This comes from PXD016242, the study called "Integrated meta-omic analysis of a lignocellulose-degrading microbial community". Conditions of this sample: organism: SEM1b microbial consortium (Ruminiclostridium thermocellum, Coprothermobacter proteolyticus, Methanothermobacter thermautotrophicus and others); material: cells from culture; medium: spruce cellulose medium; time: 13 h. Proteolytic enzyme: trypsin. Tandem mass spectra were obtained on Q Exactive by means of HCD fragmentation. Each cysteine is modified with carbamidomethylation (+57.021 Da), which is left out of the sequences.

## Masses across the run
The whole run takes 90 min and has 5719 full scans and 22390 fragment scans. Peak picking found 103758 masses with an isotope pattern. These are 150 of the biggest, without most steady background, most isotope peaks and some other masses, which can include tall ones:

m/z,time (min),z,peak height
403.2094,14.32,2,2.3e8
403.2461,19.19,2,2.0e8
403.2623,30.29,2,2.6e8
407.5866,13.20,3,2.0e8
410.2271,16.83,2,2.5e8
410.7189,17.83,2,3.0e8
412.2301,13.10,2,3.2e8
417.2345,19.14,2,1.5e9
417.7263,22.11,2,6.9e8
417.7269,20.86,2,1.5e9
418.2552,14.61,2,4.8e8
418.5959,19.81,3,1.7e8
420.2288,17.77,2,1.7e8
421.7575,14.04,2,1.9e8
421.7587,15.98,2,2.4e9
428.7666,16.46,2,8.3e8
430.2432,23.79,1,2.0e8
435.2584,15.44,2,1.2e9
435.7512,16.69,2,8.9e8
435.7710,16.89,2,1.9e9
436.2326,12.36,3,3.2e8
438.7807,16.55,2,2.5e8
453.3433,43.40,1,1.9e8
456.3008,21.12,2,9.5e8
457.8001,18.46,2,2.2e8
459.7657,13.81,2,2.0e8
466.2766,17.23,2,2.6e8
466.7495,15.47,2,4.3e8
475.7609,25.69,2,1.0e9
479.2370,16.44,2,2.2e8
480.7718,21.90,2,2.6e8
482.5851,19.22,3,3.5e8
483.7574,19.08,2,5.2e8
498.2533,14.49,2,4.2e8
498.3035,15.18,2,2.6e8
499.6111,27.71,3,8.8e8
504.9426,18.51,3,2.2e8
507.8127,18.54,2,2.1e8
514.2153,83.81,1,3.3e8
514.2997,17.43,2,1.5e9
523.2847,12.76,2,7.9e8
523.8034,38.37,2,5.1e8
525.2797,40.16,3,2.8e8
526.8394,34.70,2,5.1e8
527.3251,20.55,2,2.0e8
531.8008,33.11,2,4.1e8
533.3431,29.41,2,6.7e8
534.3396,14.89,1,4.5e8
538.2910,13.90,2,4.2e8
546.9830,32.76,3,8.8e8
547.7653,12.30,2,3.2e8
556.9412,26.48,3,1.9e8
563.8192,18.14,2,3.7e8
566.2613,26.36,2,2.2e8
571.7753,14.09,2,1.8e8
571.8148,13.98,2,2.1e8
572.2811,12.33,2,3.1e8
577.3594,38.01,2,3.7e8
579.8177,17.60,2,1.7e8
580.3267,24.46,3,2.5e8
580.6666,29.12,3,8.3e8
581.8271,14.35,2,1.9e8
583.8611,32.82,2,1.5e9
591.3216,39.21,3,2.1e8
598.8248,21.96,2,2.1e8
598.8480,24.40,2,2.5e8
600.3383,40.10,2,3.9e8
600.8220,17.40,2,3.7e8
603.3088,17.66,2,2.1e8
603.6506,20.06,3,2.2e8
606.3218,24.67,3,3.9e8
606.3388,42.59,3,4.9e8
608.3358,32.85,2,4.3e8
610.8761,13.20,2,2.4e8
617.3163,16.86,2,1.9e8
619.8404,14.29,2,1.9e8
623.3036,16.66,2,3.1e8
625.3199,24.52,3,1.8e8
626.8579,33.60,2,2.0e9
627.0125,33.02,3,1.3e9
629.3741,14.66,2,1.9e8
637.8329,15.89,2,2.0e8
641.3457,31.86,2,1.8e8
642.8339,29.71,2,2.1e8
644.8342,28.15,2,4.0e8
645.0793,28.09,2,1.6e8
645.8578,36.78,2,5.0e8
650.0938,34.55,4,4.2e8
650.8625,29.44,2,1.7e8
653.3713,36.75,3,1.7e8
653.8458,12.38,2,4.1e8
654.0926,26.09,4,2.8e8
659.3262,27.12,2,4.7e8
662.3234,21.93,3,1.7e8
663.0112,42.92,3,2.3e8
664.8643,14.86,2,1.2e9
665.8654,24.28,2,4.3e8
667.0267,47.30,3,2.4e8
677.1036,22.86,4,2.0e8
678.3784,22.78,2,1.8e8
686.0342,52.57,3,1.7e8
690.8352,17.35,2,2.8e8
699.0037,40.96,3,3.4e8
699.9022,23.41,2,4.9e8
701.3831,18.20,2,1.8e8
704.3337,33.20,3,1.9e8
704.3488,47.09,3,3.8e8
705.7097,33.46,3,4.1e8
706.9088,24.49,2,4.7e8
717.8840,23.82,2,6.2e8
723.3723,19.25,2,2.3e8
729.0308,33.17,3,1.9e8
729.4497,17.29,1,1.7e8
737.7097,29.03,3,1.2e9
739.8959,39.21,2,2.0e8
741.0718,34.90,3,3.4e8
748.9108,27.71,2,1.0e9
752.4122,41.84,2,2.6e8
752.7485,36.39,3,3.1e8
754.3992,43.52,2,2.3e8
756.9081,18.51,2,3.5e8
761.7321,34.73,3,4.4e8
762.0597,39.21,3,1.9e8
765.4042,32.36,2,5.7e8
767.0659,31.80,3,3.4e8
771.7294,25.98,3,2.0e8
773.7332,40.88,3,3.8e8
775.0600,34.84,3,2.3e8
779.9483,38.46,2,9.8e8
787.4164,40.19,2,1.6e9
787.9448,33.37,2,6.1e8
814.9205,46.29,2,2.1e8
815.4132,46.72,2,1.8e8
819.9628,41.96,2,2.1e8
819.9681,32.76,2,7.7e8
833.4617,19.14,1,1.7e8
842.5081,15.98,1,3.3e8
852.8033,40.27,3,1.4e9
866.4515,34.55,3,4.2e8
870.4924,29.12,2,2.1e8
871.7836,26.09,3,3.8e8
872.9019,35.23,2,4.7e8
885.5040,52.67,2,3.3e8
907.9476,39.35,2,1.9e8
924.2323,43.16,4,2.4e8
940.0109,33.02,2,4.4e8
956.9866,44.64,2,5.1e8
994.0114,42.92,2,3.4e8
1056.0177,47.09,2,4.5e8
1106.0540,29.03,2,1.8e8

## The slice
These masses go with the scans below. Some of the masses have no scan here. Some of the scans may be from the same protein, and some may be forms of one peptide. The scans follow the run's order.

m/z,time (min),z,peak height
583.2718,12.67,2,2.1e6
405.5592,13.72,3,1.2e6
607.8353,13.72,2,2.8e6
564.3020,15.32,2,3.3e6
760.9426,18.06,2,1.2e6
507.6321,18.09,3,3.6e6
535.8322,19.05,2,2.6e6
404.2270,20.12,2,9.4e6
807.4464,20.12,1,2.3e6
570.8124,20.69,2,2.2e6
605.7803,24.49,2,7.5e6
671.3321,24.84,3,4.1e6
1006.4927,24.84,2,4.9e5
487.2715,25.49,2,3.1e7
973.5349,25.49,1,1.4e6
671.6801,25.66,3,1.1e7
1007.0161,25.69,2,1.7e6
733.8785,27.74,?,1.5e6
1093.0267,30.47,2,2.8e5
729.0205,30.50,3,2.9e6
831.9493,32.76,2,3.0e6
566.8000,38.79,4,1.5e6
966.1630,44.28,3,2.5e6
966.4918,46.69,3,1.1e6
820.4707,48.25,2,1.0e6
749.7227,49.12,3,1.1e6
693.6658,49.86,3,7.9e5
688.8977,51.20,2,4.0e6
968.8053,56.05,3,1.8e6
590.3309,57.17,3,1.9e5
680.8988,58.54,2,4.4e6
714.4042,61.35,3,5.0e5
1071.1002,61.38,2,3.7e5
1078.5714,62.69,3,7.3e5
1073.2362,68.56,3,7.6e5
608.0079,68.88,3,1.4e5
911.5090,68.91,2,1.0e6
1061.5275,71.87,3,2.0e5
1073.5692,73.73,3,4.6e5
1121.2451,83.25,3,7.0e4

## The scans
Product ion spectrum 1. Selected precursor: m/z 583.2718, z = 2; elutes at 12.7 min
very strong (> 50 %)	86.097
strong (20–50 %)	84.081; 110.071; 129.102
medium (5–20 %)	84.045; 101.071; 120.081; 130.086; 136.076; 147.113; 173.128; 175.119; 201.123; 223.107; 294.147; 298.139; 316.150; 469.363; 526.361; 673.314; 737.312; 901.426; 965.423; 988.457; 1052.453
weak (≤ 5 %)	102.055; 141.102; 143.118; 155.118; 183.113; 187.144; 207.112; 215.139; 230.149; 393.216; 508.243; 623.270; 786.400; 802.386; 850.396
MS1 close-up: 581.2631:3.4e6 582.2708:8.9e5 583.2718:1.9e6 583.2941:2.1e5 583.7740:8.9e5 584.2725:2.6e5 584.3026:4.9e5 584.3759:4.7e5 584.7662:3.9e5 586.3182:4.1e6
Candidate: LSDLNDDVM[Oxidation]K, more likely than not, 75%; or ISDLNDDVM[Oxidation]K, less likely, 25%
The I/L forms fit the peaks equally well.
From: 5,10-methenyltetrahydromethanopterin hydrogenase (HA285_07960, A0A7J4MXQ4, Methanothermobacter thermautotrophicus)
Fragment assignments, assuming the first: 86.097 is immonium L/I; 129.102 is y(1)-H2O; 84.081 is immonium K-NH3; 201.123 is b(2); 173.128 is a(2); 147.113 is y(1); 316.150 is b(3); 294.147 is y(2); 298.139 is b(3)-H2O; 130.086 is y(1)-NH3; 737.312 is y(6); 988.457 is y(9)-CH4SO; 673.314 is y(6)-CH4SO; 1052.453 is y(9); 901.426 is y(8)-CH4SO; 965.423 is y(8); 183.113 is b(2)-H2O; 393.216 is y(3); 850.396 is y(7); 508.243 is y(4); 230.149 is y(2)-CH4SO; 623.270 is y(5); 786.400 is y(7)-CH4SO

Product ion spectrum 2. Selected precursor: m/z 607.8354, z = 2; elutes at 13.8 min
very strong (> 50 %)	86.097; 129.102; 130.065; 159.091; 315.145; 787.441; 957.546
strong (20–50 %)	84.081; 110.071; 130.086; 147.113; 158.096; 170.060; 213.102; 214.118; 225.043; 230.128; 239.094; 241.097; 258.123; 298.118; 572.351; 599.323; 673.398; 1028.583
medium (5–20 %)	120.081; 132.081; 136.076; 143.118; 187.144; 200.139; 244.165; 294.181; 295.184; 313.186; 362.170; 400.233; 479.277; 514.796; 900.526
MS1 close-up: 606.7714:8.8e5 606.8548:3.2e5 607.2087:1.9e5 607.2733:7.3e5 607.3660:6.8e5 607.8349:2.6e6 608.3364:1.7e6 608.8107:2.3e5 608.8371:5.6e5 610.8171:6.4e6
Candidate: WAGLNTATRPK, almost certain, 99%
From: Digeranylgeranylglycerophospholipid reductase 1 (MTH_277, O26377, Methanothermobacter thermautotrophicus)
Fragment assignments: 159.091 is immonium W; 957.546 is y(9); 787.441 is y(7); 86.097 is immonium L/I; 315.145 is b(3); 129.102 is y(1)-H2O; 230.128 is a(2); 84.081 is immonium K-NH3; 258.123 is b(2); 1028.583 is y(10); 673.398 is y(6); 147.113 is y(1); 572.351 is y(5); 599.323 is parent-NH3 2+; 130.086 is y(1)-NH3; 244.165 is y(2); 514.796 is y(10) 2+; 479.277 is y(9) 2+; 900.526 is y(8)

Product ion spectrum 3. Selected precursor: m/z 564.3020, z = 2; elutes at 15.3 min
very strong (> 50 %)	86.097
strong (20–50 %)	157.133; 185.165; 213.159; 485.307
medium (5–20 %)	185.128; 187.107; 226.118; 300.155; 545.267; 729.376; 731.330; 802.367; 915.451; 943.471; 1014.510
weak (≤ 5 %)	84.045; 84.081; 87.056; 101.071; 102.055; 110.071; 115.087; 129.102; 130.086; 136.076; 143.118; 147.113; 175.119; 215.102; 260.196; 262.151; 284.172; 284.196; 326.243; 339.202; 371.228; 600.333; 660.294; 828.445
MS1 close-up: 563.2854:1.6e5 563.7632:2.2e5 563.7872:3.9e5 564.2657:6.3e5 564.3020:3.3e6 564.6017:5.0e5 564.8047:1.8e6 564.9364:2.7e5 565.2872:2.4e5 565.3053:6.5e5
Candidate: IVIAADGPESR, highly likely, 90%
From: Digeranylgeranylglycerophospholipid reductase 1 (MTH_277, O26377, Methanothermobacter thermautotrophicus)
Fragment assignments: 86.097 is immonium L/I; 157.133 is internal IA-CO; 185.165 is a(2); 213.159 is b(2); 185.128 is internal IA; 545.267 is y(5); 802.367 is y(8); 915.451 is y(9); 731.330 is y(7); 1014.510 is y(10); 660.294 is y(6); 262.151 is y(2); 84.045 is immonium E-H2O; 175.119 is y(1); 326.243 is b(3); 284.196 is internal VIA; 102.055 is immonium E

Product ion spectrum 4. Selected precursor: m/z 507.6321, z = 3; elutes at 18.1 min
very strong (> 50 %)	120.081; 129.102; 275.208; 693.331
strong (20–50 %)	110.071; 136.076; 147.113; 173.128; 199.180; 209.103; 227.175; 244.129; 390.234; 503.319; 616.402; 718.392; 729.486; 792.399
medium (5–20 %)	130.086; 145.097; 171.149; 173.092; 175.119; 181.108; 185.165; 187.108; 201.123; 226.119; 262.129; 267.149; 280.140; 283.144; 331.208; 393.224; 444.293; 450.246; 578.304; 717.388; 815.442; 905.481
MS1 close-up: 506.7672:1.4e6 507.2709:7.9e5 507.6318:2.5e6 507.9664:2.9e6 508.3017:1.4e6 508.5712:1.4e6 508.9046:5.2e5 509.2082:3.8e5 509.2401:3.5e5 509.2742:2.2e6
Candidate: HAALGGADVLLIDKK, almost certain, 99%
From: Digeranylgeranylglycerophospholipid reductase 1 (MTH_277, O26377, Methanothermobacter thermautotrophicus)
Fragment assignments: 693.331 is b(8); 129.102 is y(1)-H2O; 275.208 is y(2); 616.402 is y(5); 110.071 is immonium H; 792.399 is b(9); 209.103 is b(2); 503.319 is y(4); 244.129 is internal DK; 729.486 is y(6); 199.180 is internal LL-CO; 147.113 is y(1); 390.234 is y(3); 227.175 is internal LL; 130.086 is y(1)-NH3; 578.304 is b(7); 393.224 is b(4); 280.140 is b(3); 450.246 is b(5); 262.129 is b(3)-H2O; 181.108 is a(2); 187.108 is y(3)-NH3 2+; 905.481 is b(10)

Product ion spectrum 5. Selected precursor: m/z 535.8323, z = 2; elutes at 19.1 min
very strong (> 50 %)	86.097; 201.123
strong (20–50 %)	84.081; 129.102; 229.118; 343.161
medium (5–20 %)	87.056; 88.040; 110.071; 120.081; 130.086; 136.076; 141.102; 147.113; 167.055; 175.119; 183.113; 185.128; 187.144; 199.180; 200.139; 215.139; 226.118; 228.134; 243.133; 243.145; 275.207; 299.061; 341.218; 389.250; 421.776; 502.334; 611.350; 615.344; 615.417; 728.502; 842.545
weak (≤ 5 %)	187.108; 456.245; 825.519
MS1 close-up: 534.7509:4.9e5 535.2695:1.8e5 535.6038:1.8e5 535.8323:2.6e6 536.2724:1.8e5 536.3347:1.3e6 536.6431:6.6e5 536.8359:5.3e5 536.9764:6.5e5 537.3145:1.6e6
Candidate: DLNLLTILR, highly likely, 85%
From: Glycerol-3-phosphate responsive antiterminator (mRNA-binding) (Anamo_1736, I4BYG8, Acetomicrobium mobile)
Fragment assignments: 86.097 is immonium L/I; 201.123 is a(2); 229.118 is b(2); 343.161 is b(3); 87.056 is immonium N; 502.334 is y(4); 615.417 is y(5); 228.134 is internal LN; 200.139 is internal LN-CO; 842.545 is y(7); 88.040 is a(1); 341.218 is internal LNL; 728.502 is y(6); 215.139 is internal LT; 175.119 is y(1); 421.776 is y(7) 2+; 187.144 is internal LT-CO; 456.245 is b(4); 825.519 is y(7)-NH3

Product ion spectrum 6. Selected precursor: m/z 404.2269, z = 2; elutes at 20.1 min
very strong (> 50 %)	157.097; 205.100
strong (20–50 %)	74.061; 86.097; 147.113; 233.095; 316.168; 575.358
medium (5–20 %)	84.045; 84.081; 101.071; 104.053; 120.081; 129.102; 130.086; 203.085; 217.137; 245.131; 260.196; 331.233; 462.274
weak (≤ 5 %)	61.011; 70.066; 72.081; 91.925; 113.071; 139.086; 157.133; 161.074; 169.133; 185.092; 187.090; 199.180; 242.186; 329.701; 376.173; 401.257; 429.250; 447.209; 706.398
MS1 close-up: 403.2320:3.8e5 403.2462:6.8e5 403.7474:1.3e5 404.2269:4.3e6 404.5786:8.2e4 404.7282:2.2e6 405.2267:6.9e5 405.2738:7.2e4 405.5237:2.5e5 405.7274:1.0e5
Candidate: TMIMALK, almost certain, 99%
From: Ornithine cyclodeaminase (TEPIRE1_2520, F4LT57, Tepidanaerobacter acetatoxydans)
Fragment assignments: 205.100 is a(2); 86.097 is immonium L/I; 74.061 is a(1); 316.168 is internal IMA; 575.358 is y(5); 147.113 is y(1); 233.095 is b(2); 245.131 is internal MI; 260.196 is y(2); 462.274 is y(4); 331.233 is y(3); 129.102 is y(1)-H2O; 104.053 is immonium M; 217.137 is internal MI-CO; 130.086 is y(1)-NH3; 203.085 is internal MA; 84.081 is immonium K-NH3; 706.398 is y(6); 242.186 is y(2)-H2O; 447.209 is internal MIMA; 429.250 is internal IMAL; 376.173 is internal MIM

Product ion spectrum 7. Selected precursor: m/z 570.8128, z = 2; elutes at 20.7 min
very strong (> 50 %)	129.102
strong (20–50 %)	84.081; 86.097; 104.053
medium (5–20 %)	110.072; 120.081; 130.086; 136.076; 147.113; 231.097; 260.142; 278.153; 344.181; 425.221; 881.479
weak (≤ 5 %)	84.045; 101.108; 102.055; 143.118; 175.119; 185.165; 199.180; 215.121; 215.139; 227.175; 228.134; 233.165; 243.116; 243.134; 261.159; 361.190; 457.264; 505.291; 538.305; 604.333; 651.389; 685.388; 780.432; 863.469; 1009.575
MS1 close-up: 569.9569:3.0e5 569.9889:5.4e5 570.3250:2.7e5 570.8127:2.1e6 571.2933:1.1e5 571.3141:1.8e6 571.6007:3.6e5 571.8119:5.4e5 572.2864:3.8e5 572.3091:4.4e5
Candidate: MKTELLFMK, almost certain, 99%
From: Ornithine cyclodeaminase (TEPIRE1_2520, F4LT57, Tepidanaerobacter acetatoxydans)
Fragment assignments: 129.102 is y(1)-H2O; 84.081 is immonium K-NH3; 86.097 is immonium L/I; 104.053 is immonium M; 881.479 is y(7); 147.113 is y(1); 130.086 is y(1)-NH3; 120.081 is immonium F; 260.142 is b(2); 425.221 is y(3); 278.153 is y(2); 344.181 is internal TEL; 231.097 is internal TE; 538.305 is y(4); 651.389 is y(5); 457.264 is internal TELL; 780.432 is y(6); 505.291 is y(8) 2+; 1009.575 is y(8); 863.469 is b(7); 243.116 is b(2)-NH3; 84.045 is immonium E-H2O; 102.055 is immonium E; 261.159 is internal LF; 227.175 is internal LL; 199.180 is internal LL-CO; 215.139 is internal EL-CO; 243.134 is internal EL; 101.108 is immonium K; 361.190 is b(3); 233.165 is internal LF-CO

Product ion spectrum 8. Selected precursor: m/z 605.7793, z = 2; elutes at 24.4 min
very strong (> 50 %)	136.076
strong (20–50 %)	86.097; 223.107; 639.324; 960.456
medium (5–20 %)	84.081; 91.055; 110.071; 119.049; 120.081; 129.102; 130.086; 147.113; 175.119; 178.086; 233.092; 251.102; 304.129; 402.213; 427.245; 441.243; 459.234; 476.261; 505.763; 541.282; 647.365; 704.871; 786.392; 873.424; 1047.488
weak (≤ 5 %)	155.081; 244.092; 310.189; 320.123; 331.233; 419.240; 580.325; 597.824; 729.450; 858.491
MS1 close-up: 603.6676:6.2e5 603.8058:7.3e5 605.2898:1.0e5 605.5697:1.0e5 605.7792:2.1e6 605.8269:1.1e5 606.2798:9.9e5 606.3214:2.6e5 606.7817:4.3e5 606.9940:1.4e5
Candidate: YSSSFYGPFR, almost certain, 99%
From: Delta-aminolevulinic acid dehydratase (Cthe_2529, A3DIF2, Acetivibrio thermocellus)
Fragment assignments: 136.076 is immonium Y; 223.107 is a(2); 960.456 is y(8); 639.324 is y(5); 476.261 is y(4); 120.081 is immonium F; 1047.488 is y(9); 786.392 is y(6); 873.424 is y(7); 251.102 is b(2); 233.092 is b(2)-H2O; 175.119 is y(1); 459.234 is y(4)-NH3; 402.213 is y(3)-NH3; 320.123 is b(3)-H2O; 419.240 is y(3); 155.081 is internal GP

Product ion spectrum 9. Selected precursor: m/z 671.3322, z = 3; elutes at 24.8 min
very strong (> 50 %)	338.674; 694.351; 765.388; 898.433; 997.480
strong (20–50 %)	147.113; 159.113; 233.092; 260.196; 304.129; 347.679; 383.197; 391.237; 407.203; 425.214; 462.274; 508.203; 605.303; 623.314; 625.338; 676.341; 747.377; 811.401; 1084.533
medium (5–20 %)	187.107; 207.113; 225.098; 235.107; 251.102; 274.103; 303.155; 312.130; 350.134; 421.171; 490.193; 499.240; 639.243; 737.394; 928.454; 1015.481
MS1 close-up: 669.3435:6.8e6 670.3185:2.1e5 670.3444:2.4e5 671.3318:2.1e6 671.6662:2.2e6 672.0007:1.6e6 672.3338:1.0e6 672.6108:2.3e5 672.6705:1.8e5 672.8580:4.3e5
Candidate: HSSLPTAAYSVSGEYAMIK, almost certain, 99%
From: Delta-aminolevulinic acid dehydratase (Cthe_2529, A3DIF2, Acetivibrio thermocellus)
Fragment assignments: 898.433 is y(8); 765.388 is b(8); 338.674 is b(7)-H2O 2+; 694.351 is b(7); 997.480 is b(10)-H2O; 811.401 is y(7); 425.214 is b(4); 605.303 is b(6)-H2O; 1084.533 is y(10); 383.197 is b(8) 2+; 347.679 is b(7) 2+; 391.237 is y(3); 747.377 is b(8)-H2O; 147.113 is y(1); 233.092 is internal YS-H2O; 260.196 is y(2); 159.113 is internal SV-CO; 623.314 is b(6); 625.338 is y(5); 407.203 is b(4)-H2O; 462.274 is y(4); 676.341 is b(7)-H2O; 303.155 is b(6)-H2O 2+; 225.098 is b(2); 421.171 is internal GEYA; 187.107 is internal SV; 274.103 is internal SGE; 350.134 is internal GEY; 737.394 is a(8); 1015.481 is b(10); 499.240 is b(10)-H2O 2+; 235.107 is internal AY; 928.454 is b(9); 207.113 is internal AY-CO; 251.102 is internal YS; 312.130 is b(3)

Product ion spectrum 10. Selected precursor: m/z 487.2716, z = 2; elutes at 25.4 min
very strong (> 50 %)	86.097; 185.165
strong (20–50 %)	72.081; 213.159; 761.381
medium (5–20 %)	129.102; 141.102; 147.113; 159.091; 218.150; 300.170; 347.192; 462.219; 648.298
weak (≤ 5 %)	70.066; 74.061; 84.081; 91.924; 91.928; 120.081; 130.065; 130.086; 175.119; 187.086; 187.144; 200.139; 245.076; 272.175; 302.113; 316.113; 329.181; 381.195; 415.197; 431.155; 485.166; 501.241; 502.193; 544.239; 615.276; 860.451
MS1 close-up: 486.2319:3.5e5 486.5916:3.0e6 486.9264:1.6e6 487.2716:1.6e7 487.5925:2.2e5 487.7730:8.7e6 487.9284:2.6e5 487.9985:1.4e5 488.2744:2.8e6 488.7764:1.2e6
Candidate: LVLWDEAK, almost certain, 99%
From: Ornithine cyclodeaminase (TEPIRE1_2520, F4LT57, Tepidanaerobacter acetatoxydans)
Fragment assignments: 86.097 is immonium L/I; 185.165 is a(2); 72.081 is immonium V; 213.159 is b(2); 761.381 is y(6); 648.298 is y(5); 218.150 is y(2); 462.219 is y(4); 147.113 is y(1); 347.192 is y(3); 300.170 is internal LW; 129.102 is y(1)-H2O; 159.091 is immonium W; 329.181 is y(3)-H2O; 272.175 is internal LW-CO; 415.197 is internal LWD; 84.081 is immonium K-NH3; 302.113 is internal WD; 431.155 is internal WDE; 245.076 is internal DE; 316.113 is internal DEA; 860.451 is y(7); 544.239 is internal LWDE; 130.086 is y(1)-NH3; 502.193 is internal WDEA; 381.195 is y(6) 2+; 200.139 is y(2)-H2O

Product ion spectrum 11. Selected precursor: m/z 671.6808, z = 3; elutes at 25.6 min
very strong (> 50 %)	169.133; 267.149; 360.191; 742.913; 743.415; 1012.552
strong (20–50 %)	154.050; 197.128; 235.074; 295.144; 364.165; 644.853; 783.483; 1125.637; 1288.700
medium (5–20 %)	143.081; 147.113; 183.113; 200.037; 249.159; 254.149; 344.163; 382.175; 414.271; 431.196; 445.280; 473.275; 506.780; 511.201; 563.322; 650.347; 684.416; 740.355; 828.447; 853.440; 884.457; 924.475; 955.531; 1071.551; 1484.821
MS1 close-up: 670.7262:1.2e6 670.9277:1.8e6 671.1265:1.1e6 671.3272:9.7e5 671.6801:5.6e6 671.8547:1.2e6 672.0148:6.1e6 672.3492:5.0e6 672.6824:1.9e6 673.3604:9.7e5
Candidate: FFSM[Oxidation]PVYIGGDVNRPGIK, almost certain, 99%
From: Ornithine cyclodeaminase (TEPIRE1_2520, F4LT57, Tepidanaerobacter acetatoxydans)
Fragment assignments: 1012.552 is y(10); 267.149 is a(2); 743.415 is y(14) 2+ iso1; 742.913 is y(14) 2+; 169.133 is internal PV-CO; 360.191 is internal PVY; 197.128 is internal PV; 1288.700 is y(12); 1125.637 is y(11); 295.144 is b(2); 235.074 is internal SM[Oxidation]; 364.165 is b(3)-H2O; 783.483 is y(7); 644.853 is y(12) 2+; 955.531 is y(9); 382.175 is b(3); 414.271 is y(4); 506.780 is y(10) 2+; 1484.821 is y(14); 563.322 is y(11) 2+; 684.416 is y(6); 147.113 is y(1); 924.475 is y(17)-H2O 2+; 650.347 is parent-CH4SO 3+; 431.196 is internal SM[Oxidation]PV; 473.275 is internal PVYI; 511.201 is b(4)-H2O; 344.163 is internal M[Oxidation]PV

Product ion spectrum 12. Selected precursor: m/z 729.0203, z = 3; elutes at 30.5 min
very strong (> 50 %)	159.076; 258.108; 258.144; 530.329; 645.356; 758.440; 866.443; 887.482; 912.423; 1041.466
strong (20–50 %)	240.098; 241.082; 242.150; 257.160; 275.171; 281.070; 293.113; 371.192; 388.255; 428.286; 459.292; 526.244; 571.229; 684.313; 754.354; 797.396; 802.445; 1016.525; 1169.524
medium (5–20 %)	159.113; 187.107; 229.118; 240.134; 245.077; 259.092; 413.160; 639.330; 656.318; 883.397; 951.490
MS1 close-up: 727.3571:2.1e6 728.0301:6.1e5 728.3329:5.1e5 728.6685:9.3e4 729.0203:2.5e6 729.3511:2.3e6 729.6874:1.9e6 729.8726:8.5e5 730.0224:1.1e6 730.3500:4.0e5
Candidate: SAGSMHLLDEQEELDAALQK, almost certain, 99%
From: 5,10-methenyltetrahydromethanopterin hydrogenase (HA285_07960, A0A7J4MXQ4, Methanothermobacter thermautotrophicus)
Fragment assignments: 645.356 is y(6); 758.440 is y(7); 530.329 is y(5); 912.423 is b(9); 258.144 is y(2)-NH3; 887.482 is y(8); 159.076 is b(2); 258.108 is internal EQ; 1041.466 is b(10); 275.171 is y(2); 388.255 is y(3); 684.313 is b(7); 797.396 is b(8); 459.292 is y(4); 1016.525 is y(9); 571.229 is b(6); 241.082 is internal EE-H2O; 257.160 is y(2)-H2O; 371.192 is internal LDAA; 1169.524 is b(11); 240.098 is internal EQ-H2O; 242.150 is internal LQ; 245.077 is internal DE; 656.318 is a(7); 229.118 is internal LD; 413.160 is internal GSMH; 259.092 is internal EE

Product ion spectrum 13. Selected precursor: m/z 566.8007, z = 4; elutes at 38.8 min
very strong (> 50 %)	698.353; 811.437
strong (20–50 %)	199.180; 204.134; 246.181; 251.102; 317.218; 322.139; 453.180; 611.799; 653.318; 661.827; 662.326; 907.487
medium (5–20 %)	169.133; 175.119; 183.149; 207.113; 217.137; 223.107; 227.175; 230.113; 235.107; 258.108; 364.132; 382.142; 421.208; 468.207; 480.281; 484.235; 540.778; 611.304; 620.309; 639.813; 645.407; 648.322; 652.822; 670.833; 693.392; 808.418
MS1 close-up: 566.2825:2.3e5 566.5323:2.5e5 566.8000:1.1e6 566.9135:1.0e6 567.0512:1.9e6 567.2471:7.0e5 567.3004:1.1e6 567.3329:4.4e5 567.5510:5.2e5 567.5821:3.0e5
Candidate: QELDKHNFINTLIMSYAVK, highly likely, 90%
From: Delta-aminolevulinic acid dehydratase (Cthe_2529, A3DIF2, Acetivibrio thermocellus)
Fragment assignments: 698.353 is y(6); 811.437 is y(7); 907.487 is y(8)-NH3; 322.139 is internal SYA; 199.180 is internal LI-CO; 453.180 is internal MSYA; 662.326 is b(11)-NH3 2+; 661.827 is b(11)-H2O 2+; 317.218 is y(3); 246.181 is y(2); 251.102 is internal SY; 611.799 is b(10)-NH3 2+; 227.175 is internal LI; 480.281 is y(4); 382.142 is internal MSY; 235.107 is internal YA; 364.132 is internal MSY-H2O; 258.108 is b(2); 207.113 is internal YA-CO; 223.107 is internal SY-CO; 670.833 is b(11) 2+; 611.304 is b(10)-H2O 2+; 421.208 is internal SYAV; 468.207 is b(4)-H2O; 620.309 is b(10) 2+; 230.113 is a(2)

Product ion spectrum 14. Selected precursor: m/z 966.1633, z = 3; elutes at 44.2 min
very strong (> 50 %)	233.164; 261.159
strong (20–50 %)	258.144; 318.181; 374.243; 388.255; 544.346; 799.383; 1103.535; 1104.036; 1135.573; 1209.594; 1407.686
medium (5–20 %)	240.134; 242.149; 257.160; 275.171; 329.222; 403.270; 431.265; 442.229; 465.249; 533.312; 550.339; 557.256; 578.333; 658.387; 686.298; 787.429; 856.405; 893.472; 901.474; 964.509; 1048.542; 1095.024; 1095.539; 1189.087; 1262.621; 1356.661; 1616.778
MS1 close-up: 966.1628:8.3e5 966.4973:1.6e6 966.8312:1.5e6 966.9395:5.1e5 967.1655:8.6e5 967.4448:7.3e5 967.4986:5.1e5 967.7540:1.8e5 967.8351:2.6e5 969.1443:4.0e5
Candidate: FLLFGLPSEKDEIGSQSFNENGVIQK, almost certain, 99%
From: Delta-aminolevulinic acid dehydratase (Cthe_2529, A3DIF2, Acetivibrio thermocellus)
Fragment assignments: 261.159 is b(2); 233.164 is a(2); 318.181 is internal LFG; 1104.036 is y(20) 2+ iso1; 388.255 is y(3); 374.243 is b(3); 1103.535 is y(20) 2+; 1135.573 is y(10); 1407.686 is y(13); 258.144 is y(2)-NH3; 544.346 is y(5); 275.171 is y(2); 901.474 is y(8); 686.298 is internal PSEKDE; 431.265 is internal LLFG; 1048.542 is y(9); 658.387 is y(6); 442.229 is internal PSEK; 550.339 is a(5); 257.160 is y(2)-H2O; 578.333 is b(5); 1095.024 is y(20)-NH3 2+; 242.149 is internal IQ; 787.429 is y(7); 557.256 is internal PSEKD

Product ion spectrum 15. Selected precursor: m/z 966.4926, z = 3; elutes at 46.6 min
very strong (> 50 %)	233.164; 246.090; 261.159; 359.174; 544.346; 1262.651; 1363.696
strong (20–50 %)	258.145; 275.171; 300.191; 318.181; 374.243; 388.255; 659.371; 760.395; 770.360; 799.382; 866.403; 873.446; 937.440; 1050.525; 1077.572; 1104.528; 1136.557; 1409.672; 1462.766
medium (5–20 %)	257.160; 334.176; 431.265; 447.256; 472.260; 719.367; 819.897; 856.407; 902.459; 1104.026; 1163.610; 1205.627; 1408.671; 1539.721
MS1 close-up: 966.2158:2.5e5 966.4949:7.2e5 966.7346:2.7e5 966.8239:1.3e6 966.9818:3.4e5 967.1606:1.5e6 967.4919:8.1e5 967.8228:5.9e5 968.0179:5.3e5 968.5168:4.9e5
Against scan 14, the neutral mass is about 0.99 Da heavier. Recurring here: scan 14's b(2), b(3), y(2), y(3) and y(5). Shifted by that mass, divided by the ion's charge: scan 14's y(6) to 659.371, y(8) to 902.459, y(10) to 1136.557, y(13) to 1408.671, y(20) 2+ to 1104.026.
Candidate: FLLFGLPSEKDEIGSQSFNEN[Deamidated]GVIQK, highly likely, 90%
From: Delta-aminolevulinic acid dehydratase (Cthe_2529, A3DIF2, Acetivibrio thermocellus)
Fragment assignments: 261.159 is b(2); 233.164 is a(2); 544.346 is y(5); 318.181 is internal LFG; 659.371 is y(6); 1104.528 is y(20) 2+ iso1; 258.145 is y(2)-NH3; 275.171 is y(2); 388.255 is y(3); 374.243 is b(3); 1136.557 is y(10); 1409.672 is y(13) iso1; 431.265 is internal LLFG; 1408.671 is y(13); 1104.026 is y(20) 2+; 257.160 is y(2)-H2O; 902.459 is y(8)

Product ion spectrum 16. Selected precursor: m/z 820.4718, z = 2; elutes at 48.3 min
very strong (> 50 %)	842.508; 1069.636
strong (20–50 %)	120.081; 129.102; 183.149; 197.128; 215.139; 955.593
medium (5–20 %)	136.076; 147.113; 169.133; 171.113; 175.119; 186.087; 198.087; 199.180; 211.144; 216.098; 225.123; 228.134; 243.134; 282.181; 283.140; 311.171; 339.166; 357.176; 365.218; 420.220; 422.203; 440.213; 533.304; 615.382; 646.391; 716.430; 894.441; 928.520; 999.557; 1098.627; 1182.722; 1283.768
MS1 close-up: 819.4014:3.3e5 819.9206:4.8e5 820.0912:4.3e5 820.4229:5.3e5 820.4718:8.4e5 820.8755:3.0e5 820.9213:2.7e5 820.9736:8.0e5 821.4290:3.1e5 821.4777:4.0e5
Candidate: ELNTLNLPVLLGTSR, almost certain, 99%
From: Dihydropteroate synthase (Cthe_2581, A3DIK2, Acetivibrio thermocellus)
Fragment assignments: 842.508 is y(8); 1069.636 is y(10); 183.149 is internal LP-CO; 955.593 is y(9); 197.128 is internal PV; 215.139 is a(2); 440.213 is b(4)-H2O; 1182.722 is y(11); 420.220 is y(4); 211.144 is internal LP; 175.119 is y(1); 216.098 is internal NT; 339.166 is b(3)-H2O; 171.113 is internal LG; 243.134 is b(2); 169.133 is internal PV-CO; 198.087 is internal NT-H2O; 357.176 is b(3); 228.134 is internal LN; 1283.768 is y(12); 225.123 is b(2)-H2O; 533.304 is y(5); 646.391 is y(6)

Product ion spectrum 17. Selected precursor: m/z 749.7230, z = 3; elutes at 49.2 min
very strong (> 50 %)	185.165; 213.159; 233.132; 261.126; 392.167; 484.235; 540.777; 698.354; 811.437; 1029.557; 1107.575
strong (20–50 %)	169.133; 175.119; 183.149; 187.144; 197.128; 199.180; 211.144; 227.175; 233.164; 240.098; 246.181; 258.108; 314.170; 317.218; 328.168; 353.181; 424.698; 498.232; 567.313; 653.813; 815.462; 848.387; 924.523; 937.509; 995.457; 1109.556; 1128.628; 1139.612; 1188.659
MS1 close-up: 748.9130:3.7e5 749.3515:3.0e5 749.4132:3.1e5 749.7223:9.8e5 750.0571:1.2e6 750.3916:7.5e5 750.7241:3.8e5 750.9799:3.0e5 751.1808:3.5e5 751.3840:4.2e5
Relative to scan 13, the neutral mass is about 17.03 Da lighter. The peaks in common include that scan's y(2), y(3), y(6) and y(7).
Candidate: [Gln->pyro-Glu]-QELDKHNFINTLIMSYAVK, almost certain, 99%
From: Delta-aminolevulinic acid dehydratase (Cthe_2529, A3DIF2, Acetivibrio thermocellus)
Fragment assignments: 811.437 is y(7); 698.354 is y(6); 424.698 is b(7) 2+; 567.313 is y(5); 1139.612 is y(10); 317.218 is y(3); 848.387 is b(7); 924.523 is y(8); 246.181 is y(2); 498.232 is b(8) 2+; 995.457 is b(8)

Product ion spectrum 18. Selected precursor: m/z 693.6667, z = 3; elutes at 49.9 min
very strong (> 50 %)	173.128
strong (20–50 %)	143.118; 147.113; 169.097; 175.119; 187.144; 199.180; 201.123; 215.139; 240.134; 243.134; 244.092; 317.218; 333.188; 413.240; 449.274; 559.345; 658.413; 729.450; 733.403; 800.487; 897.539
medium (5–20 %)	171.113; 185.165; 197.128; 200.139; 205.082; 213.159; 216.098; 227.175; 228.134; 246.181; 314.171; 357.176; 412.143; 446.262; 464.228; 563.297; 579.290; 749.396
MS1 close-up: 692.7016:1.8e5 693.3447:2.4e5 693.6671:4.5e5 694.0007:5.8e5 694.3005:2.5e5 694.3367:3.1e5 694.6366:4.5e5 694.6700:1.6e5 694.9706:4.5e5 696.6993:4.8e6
Candidate: unidentified

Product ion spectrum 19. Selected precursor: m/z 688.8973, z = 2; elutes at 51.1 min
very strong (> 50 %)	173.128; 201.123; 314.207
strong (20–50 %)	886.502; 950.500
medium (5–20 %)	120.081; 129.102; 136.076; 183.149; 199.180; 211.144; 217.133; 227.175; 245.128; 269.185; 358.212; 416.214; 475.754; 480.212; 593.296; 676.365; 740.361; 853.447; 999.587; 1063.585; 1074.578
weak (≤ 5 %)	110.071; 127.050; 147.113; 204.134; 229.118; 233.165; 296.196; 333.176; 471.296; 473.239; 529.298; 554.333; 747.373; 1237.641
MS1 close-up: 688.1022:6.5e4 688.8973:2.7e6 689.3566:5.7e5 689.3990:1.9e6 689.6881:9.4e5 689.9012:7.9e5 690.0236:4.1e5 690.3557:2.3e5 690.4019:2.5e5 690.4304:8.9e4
Candidate: SLILPLFLM[Oxidation]EGK, almost certain, 99%
From: Delta-aminolevulinic acid dehydratase (Cthe_2529, A3DIF2, Acetivibrio thermocellus)
Fragment assignments: 201.123 is b(2); 314.207 is b(3); 173.128 is a(2); 950.500 is y(8); 886.502 is y(8)-CH4SO; 475.754 is y(8) 2+; 211.144 is internal LP; 183.149 is internal LP-CO; 120.081 is immonium F; 199.180 is internal LI-CO; 740.361 is y(6); 358.212 is internal PLF; 480.212 is y(4); 1063.585 is y(9); 593.296 is y(5); 999.587 is y(9)-CH4SO; 129.102 is y(1)-H2O; 416.214 is y(4)-CH4SO; 676.365 is y(6)-CH4SO; 853.447 is y(7); 227.175 is internal LI; 204.134 is y(2); 296.196 is b(3)-H2O; 529.298 is y(5)-CH4SO; 471.296 is internal LPLF; 147.113 is y(1); 333.176 is y(3); 747.373 is internal PLFLM[Oxidation]E

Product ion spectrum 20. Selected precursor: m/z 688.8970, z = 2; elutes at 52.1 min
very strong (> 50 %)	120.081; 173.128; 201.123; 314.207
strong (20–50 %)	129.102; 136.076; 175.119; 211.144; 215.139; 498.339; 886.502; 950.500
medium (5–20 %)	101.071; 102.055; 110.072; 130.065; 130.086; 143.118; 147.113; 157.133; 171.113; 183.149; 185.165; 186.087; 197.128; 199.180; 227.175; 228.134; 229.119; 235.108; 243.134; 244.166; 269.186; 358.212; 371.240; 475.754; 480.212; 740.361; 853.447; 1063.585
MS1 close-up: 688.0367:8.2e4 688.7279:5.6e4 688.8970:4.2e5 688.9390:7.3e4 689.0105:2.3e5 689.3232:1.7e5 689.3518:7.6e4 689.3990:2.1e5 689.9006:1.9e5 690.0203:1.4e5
The same precursor as scan 19. Recurring here: scan 19's b(3), y(1), y(4), y(6), y(7), y(8), y(8) 2+ and y(9).
Candidate: SLILPLFLM[Oxidation]EGK, almost certain, 99%
From: Delta-aminolevulinic acid dehydratase (Cthe_2529, A3DIF2, Acetivibrio thermocellus)
Fragment assignments: 201.123 is b(2); 173.128 is a(2); 120.081 is immonium F; 314.207 is b(3); 950.500 is y(8); 886.502 is y(8)-CH4SO; 129.102 is y(1)-H2O; 211.144 is internal LP; 183.149 is internal LP-CO; 147.113 is y(1); 475.754 is y(8) 2+; 199.180 is internal LI-CO; 740.361 is y(6); 102.055 is immonium E; 480.212 is y(4); 130.086 is y(1)-NH3; 358.212 is internal PLF; 227.175 is internal LI; 1063.585 is y(9); 853.447 is y(7)

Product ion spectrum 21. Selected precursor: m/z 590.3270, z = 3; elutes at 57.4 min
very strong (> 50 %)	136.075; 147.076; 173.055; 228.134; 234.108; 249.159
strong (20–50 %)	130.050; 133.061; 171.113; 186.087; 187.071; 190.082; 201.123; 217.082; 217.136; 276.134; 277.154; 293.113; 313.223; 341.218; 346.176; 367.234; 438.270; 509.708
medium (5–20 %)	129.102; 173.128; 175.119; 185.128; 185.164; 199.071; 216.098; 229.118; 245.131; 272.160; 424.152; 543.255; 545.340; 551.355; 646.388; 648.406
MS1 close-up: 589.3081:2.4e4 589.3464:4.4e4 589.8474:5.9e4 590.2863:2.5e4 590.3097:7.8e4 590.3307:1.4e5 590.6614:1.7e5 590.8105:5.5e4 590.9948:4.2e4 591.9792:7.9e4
Candidate: no peptide assigned

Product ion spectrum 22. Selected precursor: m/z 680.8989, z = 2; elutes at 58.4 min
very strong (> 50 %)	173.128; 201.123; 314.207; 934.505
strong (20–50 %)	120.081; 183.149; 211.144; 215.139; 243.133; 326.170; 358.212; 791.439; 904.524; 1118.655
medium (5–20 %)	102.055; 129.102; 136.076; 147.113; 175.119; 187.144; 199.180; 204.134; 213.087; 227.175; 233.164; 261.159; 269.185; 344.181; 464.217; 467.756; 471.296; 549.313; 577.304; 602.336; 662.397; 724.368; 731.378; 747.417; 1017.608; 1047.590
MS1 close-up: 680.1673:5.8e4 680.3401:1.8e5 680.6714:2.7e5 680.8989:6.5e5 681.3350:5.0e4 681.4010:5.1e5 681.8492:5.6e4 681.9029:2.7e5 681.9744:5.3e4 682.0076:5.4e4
Against scan 20, the neutral mass is about 16.00 Da lighter. Recurring here: scan 20's b(2), b(3) and y(1). Moved by the same mass, divided by the ion's charge: scan 20's y(4) to 464.217, y(6) to 724.368, y(8) to 934.505, y(8) 2+ to 467.756, y(9) to 1047.590.
Candidate: SLILPLFLMEGK, almost certain, 99%
From: Delta-aminolevulinic acid dehydratase (Cthe_2529, A3DIF2, Acetivibrio thermocellus)
Fragment assignments: 201.123 is b(2); 173.128 is a(2); 934.505 is y(8); 314.207 is b(3); 211.144 is internal LP; 120.081 is immonium F; 358.212 is internal PLF; 183.149 is internal LP-CO; 199.180 is internal LI-CO; 471.296 is internal LPLF; 464.217 is y(4); 724.368 is y(6); 577.304 is y(5); 1047.590 is y(9); 467.756 is y(8) 2+; 204.134 is y(2); 227.175 is internal LI; 129.102 is y(1)-H2O; 731.378 is internal PLFLME; 233.164 is internal LF-CO; 102.055 is immonium E; 261.159 is internal LF; 602.336 is internal PLFLM; 147.113 is y(1)

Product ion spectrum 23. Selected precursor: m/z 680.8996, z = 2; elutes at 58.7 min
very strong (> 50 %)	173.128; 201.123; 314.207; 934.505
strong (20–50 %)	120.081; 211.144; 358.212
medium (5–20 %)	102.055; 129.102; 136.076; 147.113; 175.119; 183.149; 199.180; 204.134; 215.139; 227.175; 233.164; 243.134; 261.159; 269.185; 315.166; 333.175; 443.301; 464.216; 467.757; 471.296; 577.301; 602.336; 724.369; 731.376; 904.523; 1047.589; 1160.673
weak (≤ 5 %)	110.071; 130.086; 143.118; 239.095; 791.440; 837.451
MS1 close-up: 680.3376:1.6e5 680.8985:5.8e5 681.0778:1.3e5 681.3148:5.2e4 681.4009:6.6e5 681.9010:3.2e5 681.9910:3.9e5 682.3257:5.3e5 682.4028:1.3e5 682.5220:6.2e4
Same precursor as scan 22 and at about the same time. Recurring here: scan 22's y(1), y(2), y(4), y(5), y(6), y(8), y(8) 2+ and y(9).
Candidate: SLILPLFLMEGK, almost certain, 99%
From: Delta-aminolevulinic acid dehydratase (Cthe_2529, A3DIF2, Acetivibrio thermocellus)
Fragment assignments: 201.123 is b(2); 173.128 is a(2); 314.207 is b(3); 934.505 is y(8); 120.081 is immonium F; 211.144 is internal LP; 358.212 is internal PLF; 183.149 is internal LP-CO; 471.296 is internal LPLF; 724.369 is y(6); 464.216 is y(4); 199.180 is internal LI-CO; 467.757 is y(8) 2+; 1047.589 is y(9); 577.301 is y(5); 129.102 is y(1)-H2O; 204.134 is y(2); 227.175 is internal LI; 333.175 is y(3); 602.336 is internal PLFLM; 731.376 is internal PLFLME; 147.113 is y(1); 261.159 is internal LF; 233.164 is internal LF-CO; 315.166 is y(3)-H2O; 1160.673 is y(10); 102.055 is immonium E; 130.086 is y(1)-NH3; 837.451 is y(7)

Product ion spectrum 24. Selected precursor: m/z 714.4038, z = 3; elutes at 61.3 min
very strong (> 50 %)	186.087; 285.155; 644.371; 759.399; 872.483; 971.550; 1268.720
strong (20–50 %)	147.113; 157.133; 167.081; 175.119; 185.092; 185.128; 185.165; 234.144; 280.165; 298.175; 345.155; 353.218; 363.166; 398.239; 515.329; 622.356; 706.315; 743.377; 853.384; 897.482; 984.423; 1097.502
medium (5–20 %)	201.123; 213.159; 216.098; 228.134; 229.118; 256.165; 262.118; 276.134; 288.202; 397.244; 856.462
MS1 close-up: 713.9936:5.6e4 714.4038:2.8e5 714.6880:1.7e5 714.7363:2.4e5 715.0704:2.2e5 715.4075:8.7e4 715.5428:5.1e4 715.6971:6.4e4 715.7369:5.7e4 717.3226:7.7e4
Candidate: ANVIFNTIPSIVLDENLLR, almost certain, 99%
From: Dipicolinate synthase subunit A (Cthe_0420, A3DCH9, Acetivibrio thermocellus)
Fragment assignments: 1268.720 is y(11); 759.399 is y(6); 186.087 is b(2); 872.483 is y(7); 285.155 is b(3); 644.371 is y(5); 971.550 is y(8); 175.119 is y(1); 185.092 is internal PS; 345.155 is internal FNT-H2O; 398.239 is b(4); 298.175 is internal IPS; 280.165 is internal IPS-H2O; 515.329 is y(4); 167.081 is internal PS-H2O; 743.377 is b(7)-NH3; 363.166 is internal FNT; 185.165 is internal VI-CO; 262.118 is internal FN; 856.462 is b(8)-NH3; 201.123 is internal SI; 228.134 is internal NL; 397.244 is internal PSIV; 216.098 is internal NT; 288.202 is y(2); 213.159 is internal VI; 229.118 is internal LD

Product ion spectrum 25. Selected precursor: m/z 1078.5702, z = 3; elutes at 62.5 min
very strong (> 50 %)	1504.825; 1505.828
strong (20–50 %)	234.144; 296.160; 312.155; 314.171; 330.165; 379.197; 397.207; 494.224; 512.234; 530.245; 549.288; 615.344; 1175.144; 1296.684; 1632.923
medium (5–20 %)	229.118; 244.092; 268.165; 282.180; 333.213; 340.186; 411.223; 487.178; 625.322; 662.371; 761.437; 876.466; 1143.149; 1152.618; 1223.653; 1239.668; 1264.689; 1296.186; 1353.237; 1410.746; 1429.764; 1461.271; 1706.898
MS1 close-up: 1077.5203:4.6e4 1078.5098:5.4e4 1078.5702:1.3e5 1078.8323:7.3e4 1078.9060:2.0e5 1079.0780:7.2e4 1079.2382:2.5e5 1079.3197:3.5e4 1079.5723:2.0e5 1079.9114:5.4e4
Candidate: EALTDINEGADILM[Oxidation]VKPALAYLDVISEVSK, highly likely, 90%
From: Delta-aminolevulinic acid dehydratase (Cthe_2529, A3DIF2, Acetivibrio thermocellus)
Fragment assignments: 1505.828 is y(14) iso1; 1504.825 is y(14); 549.288 is y(5); 512.234 is b(5)-H2O; 397.207 is b(4)-H2O; 312.155 is internal LTD-H2O; 296.160 is b(3)-H2O; 330.165 is internal LTD; 530.245 is b(5); 314.171 is b(3); 1632.923 is y(15); 234.144 is y(2); 333.213 is y(3); 282.180 is internal PAL; 1296.186 is y(24) 2+; 761.437 is y(7); 876.466 is y(8); 662.371 is y(6); 1223.653 is y(11); 229.118 is internal DI; 244.092 is internal NE; 1152.618 is y(10); 625.322 is b(6)-H2O

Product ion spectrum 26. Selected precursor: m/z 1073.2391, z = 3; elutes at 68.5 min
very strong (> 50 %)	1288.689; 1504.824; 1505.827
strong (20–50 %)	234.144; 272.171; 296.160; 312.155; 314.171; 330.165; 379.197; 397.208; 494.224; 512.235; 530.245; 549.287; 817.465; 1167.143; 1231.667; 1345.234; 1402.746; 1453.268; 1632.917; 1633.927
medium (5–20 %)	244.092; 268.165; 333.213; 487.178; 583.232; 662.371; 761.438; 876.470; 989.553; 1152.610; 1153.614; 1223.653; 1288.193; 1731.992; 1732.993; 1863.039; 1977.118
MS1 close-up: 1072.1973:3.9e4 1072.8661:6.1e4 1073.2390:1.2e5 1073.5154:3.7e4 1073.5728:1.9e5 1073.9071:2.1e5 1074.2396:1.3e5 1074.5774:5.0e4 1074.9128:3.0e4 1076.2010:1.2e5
Against scan 25, the neutral mass is about 15.99 Da lighter. Recurring here: that scan's y(5), y(6), y(7), y(8), y(10), y(11), y(14) and y(15). Moved by the same mass, divided by the ion's charge: scan 25's y(24) 2+ to 1288.193.
Candidate: EALTDINEGADILMVKPALAYLDVISEVSK, almost certain, 99%
From: Delta-aminolevulinic acid dehydratase (Cthe_2529, A3DIF2, Acetivibrio thermocellus)
Fragment assignments: 1505.827 is y(14) iso1; 1504.824 is y(14); 1633.927 is y(15) iso1; 512.235 is b(5)-H2O; 314.171 is b(3); 549.287 is y(5); 296.160 is b(3)-H2O; 312.155 is internal LTD-H2O; 330.165 is internal LTD; 530.245 is b(5); 397.208 is b(4)-H2O; 1632.917 is y(15); 234.144 is y(2); 761.438 is y(7); 333.213 is y(3); 662.371 is y(6); 1153.614 is y(10) iso1; 244.092 is internal NE; 1288.193 is y(24) 2+; 1732.993 is y(16) iso1; 1152.610 is y(10); 876.470 is y(8); 1223.653 is y(11); 1731.992 is y(16); 989.553 is y(9); 1863.039 is y(17)

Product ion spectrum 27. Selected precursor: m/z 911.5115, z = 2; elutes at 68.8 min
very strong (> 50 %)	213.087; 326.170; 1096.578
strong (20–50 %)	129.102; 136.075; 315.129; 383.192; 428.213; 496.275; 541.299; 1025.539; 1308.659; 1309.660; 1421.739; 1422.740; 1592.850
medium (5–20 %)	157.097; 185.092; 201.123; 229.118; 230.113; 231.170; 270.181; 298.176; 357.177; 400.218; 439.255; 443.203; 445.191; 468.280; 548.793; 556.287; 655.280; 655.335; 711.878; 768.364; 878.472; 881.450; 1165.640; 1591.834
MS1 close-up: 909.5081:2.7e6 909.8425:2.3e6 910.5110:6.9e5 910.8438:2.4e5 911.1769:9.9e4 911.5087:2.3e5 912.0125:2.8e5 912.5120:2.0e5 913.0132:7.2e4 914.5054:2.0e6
Candidate: AGADLIISHFAPDLLGVI, almost certain, 99%
From: Delta-aminolevulinic acid dehydratase (hemB, O26839, Methanothermobacter thermautotrophicus)
Fragment assignments: 1096.578 is b(11); 326.170 is internal PDL; 1309.660 is b(13) iso1; 428.213 is b(5); 1025.539 is b(10); 1308.659 is b(13); 1422.740 is b(14) iso1; 315.129 is b(4); 541.299 is b(6); 1421.739 is b(14); 1592.850 is b(16) iso1; 496.275 is internal PDLLG; 231.170 is y(2); 400.218 is a(5); 878.472 is b(9); 1591.834 is b(16); 439.255 is internal PDLL; 548.793 is b(11) 2+; 443.203 is internal SHFA; 357.177 is internal GADL; 270.181 is y(3)-H2O

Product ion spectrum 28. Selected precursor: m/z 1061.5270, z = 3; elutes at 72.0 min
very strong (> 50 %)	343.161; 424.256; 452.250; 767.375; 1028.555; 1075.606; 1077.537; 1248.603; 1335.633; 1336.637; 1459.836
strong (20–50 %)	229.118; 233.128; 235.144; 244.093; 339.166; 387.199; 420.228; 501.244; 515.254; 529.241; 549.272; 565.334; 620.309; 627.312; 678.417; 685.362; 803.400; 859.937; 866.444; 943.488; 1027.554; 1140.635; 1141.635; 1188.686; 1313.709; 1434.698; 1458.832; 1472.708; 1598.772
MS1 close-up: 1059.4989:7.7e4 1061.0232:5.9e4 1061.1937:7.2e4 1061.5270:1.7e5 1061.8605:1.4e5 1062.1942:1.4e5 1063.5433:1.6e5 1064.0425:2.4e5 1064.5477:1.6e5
Candidate: unassigned

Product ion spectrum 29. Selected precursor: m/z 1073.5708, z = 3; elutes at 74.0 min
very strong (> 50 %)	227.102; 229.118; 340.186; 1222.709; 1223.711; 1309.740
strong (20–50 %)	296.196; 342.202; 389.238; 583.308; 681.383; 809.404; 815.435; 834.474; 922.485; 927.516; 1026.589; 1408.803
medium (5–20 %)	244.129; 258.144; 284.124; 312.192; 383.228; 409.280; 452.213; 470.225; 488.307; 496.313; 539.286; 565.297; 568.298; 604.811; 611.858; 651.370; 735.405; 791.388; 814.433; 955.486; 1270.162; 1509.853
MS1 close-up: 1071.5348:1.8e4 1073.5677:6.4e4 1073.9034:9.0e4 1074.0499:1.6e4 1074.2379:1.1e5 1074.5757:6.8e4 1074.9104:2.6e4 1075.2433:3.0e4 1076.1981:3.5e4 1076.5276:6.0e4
Candidate: EILPELPEGAVIAN[Deamidated]TCTVSPVVLYYVLEK at M+1, more likely than not, 75%; or EILPELPEGAVIANTCTVSPVVLYYVLEK at M+2, less likely, 10%
The extra dalton could be deamidation or an isotope peak.
From: a variant or close relative of 5,10-methenyltetrahydromethanopterin hydrogenase (HA285_07960, A0A7J4MXQ4, Methanothermobacter thermautotrophicus)
Fragment assignments, assuming the first: 340.186 is internal LPE; 1309.740 is y(11); 1223.711 is y(10) iso1; 1222.709 is y(10); 927.516 is y(7); 342.202 is internal VLE; 1408.803 is y(12); 389.238 is y(3); 1026.589 is y(8); 815.435 is y(6) iso1; 296.196 is internal PVV; 651.370 is y(5); 814.433 is y(6); 1509.853 is y(13); 611.858 is y(10) 2+; 383.228 is internal VSPV; 284.124 is internal PEG; 409.280 is internal PVVL; 735.405 is internal PVVLYY; 488.307 is y(4); 258.144 is y(2)-H2O; 539.286 is internal VLYY

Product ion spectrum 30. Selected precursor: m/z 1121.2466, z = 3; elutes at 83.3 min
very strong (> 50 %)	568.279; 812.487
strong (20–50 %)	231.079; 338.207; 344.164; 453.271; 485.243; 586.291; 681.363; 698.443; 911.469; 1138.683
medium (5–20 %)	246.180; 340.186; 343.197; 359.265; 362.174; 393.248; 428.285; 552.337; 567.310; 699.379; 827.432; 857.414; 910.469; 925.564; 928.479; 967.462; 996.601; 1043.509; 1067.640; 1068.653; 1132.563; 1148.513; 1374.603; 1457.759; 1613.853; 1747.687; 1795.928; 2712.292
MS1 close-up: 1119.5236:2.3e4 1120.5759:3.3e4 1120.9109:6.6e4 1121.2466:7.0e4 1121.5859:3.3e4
Candidate: QILM[Oxidation]TLQTMASLVETSGVDGMAAAINPELLVK at M+1, more likely than not, 80%
From: 5,10-methenyltetrahydromethanopterin hydrogenase (HA285_07960, A0A7J4MXQ4, Methanothermobacter thermautotrophicus), if the peptide is right
Fragment assignments: 812.487 is y(7); 586.291 is b(5)-NH3; 698.443 is y(6); 1138.683 is y(11); 485.243 is b(4)-NH3; 344.164 is internal LM[Oxidation]T-H2O; 338.207 is b(3)-NH3; 453.271 is internal PELL; 928.479 is b(8)-NH3; 1068.653 is y(10) iso1; 925.564 is y(8); 699.379 is b(6)-NH3; 362.174 is internal LM[Oxidation]T; 340.186 is internal PEL; 996.601 is y(9); 246.180 is y(2); 1067.640 is y(10); 827.432 is b(7)-NH3; 552.337 is internal PELLV; 359.265 is y(3); 343.197 is internal TLQ

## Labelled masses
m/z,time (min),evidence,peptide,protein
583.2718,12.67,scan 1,LSDLNDDVM[Oxidation]K (I or L uncertain),"5,10-methenyltetrahydromethanopterin hydrogenase (A0A7J4MXQ4)"
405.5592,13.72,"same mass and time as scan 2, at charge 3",WAGLNTATRPK,MTH_277
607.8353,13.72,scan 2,WAGLNTATRPK,MTH_277
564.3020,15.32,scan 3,IVIAADGPESR,MTH_277
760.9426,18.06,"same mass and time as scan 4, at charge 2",HAALGGADVLLIDKK,MTH_277
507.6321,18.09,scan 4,HAALGGADVLLIDKK,MTH_277
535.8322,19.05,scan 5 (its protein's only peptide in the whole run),DLNLLTILR,Glycerol-3-phosphate responsive antiterminator (mRNA-binding) (I4BYG8) (rests on one peptide)
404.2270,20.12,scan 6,TMIMALK,Ornithine cyclodeaminase (F4LT57)
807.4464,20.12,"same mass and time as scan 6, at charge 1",TMIMALK,Ornithine cyclodeaminase (F4LT57)
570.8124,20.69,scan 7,MKTELLFMK,Ornithine cyclodeaminase (F4LT57)
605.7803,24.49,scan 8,YSSSFYGPFR,Delta-aminolevulinic acid dehydratase (A3DIF2)
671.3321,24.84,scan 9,HSSLPTAAYSVSGEYAMIK,Delta-aminolevulinic acid dehydratase (A3DIF2)
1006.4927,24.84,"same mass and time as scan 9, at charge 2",HSSLPTAAYSVSGEYAMIK,Delta-aminolevulinic acid dehydratase (A3DIF2)
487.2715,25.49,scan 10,LVLWDEAK,Ornithine cyclodeaminase (F4LT57)
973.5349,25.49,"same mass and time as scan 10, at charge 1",LVLWDEAK,Ornithine cyclodeaminase (F4LT57)
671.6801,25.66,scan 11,FFSM[Oxidation]PVYIGGDVNRPGIK,Ornithine cyclodeaminase (F4LT57)
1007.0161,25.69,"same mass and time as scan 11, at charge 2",FFSM[Oxidation]PVYIGGDVNRPGIK,Ornithine cyclodeaminase (F4LT57)
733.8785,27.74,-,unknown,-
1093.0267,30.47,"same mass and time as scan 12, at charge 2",SAGSMHLLDEQEELDAALQK,"5,10-methenyltetrahydromethanopterin hydrogenase (A0A7J4MXQ4)"
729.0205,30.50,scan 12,SAGSMHLLDEQEELDAALQK,"5,10-methenyltetrahydromethanopterin hydrogenase (A0A7J4MXQ4)"
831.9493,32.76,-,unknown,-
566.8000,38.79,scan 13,QELDKHNFINTLIMSYAVK,Delta-aminolevulinic acid dehydratase (A3DIF2)
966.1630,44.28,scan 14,FLLFGLPSEKDEIGSQSFNENGVIQK,Delta-aminolevulinic acid dehydratase (A3DIF2)
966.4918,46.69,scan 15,FLLFGLPSEKDEIGSQSFNEN[Deamidated]GVIQK,Delta-aminolevulinic acid dehydratase (A3DIF2)
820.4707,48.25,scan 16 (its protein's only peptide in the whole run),ELNTLNLPVLLGTSR,Dihydropteroate synthase (A3DIK2) (rests on one peptide)
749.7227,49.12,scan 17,[Gln->pyro-Glu]-QELDKHNFINTLIMSYAVK,Delta-aminolevulinic acid dehydratase (A3DIF2)
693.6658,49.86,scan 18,unknown,-
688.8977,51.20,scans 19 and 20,SLILPLFLM[Oxidation]EGK,Delta-aminolevulinic acid dehydratase (A3DIF2)
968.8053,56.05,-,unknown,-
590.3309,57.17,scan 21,unknown,-
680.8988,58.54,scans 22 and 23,SLILPLFLMEGK,Delta-aminolevulinic acid dehydratase (A3DIF2)
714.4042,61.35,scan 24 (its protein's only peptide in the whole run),ANVIFNTIPSIVLDENLLR,Dipicolinate synthase subunit A (A3DCH9) (rests on one peptide)
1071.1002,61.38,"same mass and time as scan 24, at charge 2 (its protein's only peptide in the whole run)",ANVIFNTIPSIVLDENLLR,Dipicolinate synthase subunit A (A3DCH9) (rests on one peptide)
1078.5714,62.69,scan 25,EALTDINEGADILM[Oxidation]VKPALAYLDVISEVSK,Delta-aminolevulinic acid dehydratase (A3DIF2)
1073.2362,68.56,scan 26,EALTDINEGADILMVKPALAYLDVISEVSK,Delta-aminolevulinic acid dehydratase (A3DIF2)
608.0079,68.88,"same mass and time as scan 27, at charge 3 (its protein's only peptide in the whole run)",AGADLIISHFAPDLLGVI,hemB (rests on one peptide)
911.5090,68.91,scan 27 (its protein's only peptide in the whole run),AGADLIISHFAPDLLGVI,hemB (rests on one peptide)
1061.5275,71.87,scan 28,unknown,-
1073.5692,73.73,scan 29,EILPELPEGAVIAN[Deamidated]TCTVSPVVLYYVLEK at M+1 (uncertain),"a variant or close relative of 5,10-methenyltetrahydromethanopterin hydrogenase (A0A7J4MXQ4)"
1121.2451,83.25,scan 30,QILM[Oxidation]TLQTMASLVETSGVDGMAAAINPELLVK at M+1 (uncertain),"5,10-methenyltetrahydromethanopterin hydrogenase (A0A7J4MXQ4), if the peptide is right"

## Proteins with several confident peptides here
- Scans 1, 12 and 29: 3 peptides of 5,10-methenyltetrahydromethanopterin hydrogenase (HA285_07960, A0A7J4MXQ4, Methanothermobacter thermautotrophicus) or of its close relatives. Scan 30 may belong here too.
- Scans 2, 3 and 4: 3 peptides of Digeranylgeranylglycerophospholipid reductase 1 (MTH_277, O26377, Methanothermobacter thermautotrophicus). These scans cover residues 25-39, 155-165 and 169-179 of its 397 residues.
- Scans 6, 7, 10 and 11: 4 peptides of Ornithine cyclodeaminase (TEPIRE1_2520, F4LT57, Tepidanaerobacter acetatoxydans). These scans cover residues 1-9, 60-77, 152-158 and 329-336 of its 338 residues.
- Scans 8, 9, 13, 14, 15, 17, 19, 20, 22, 23, 25 and 26: 6 peptides of Delta-aminolevulinic acid dehydratase (Cthe_2529, A3DIF2, Acetivibrio thermocellus). These scans cover residues 27-38, 73-98, 175-203 and 231-279 of its 326 residues.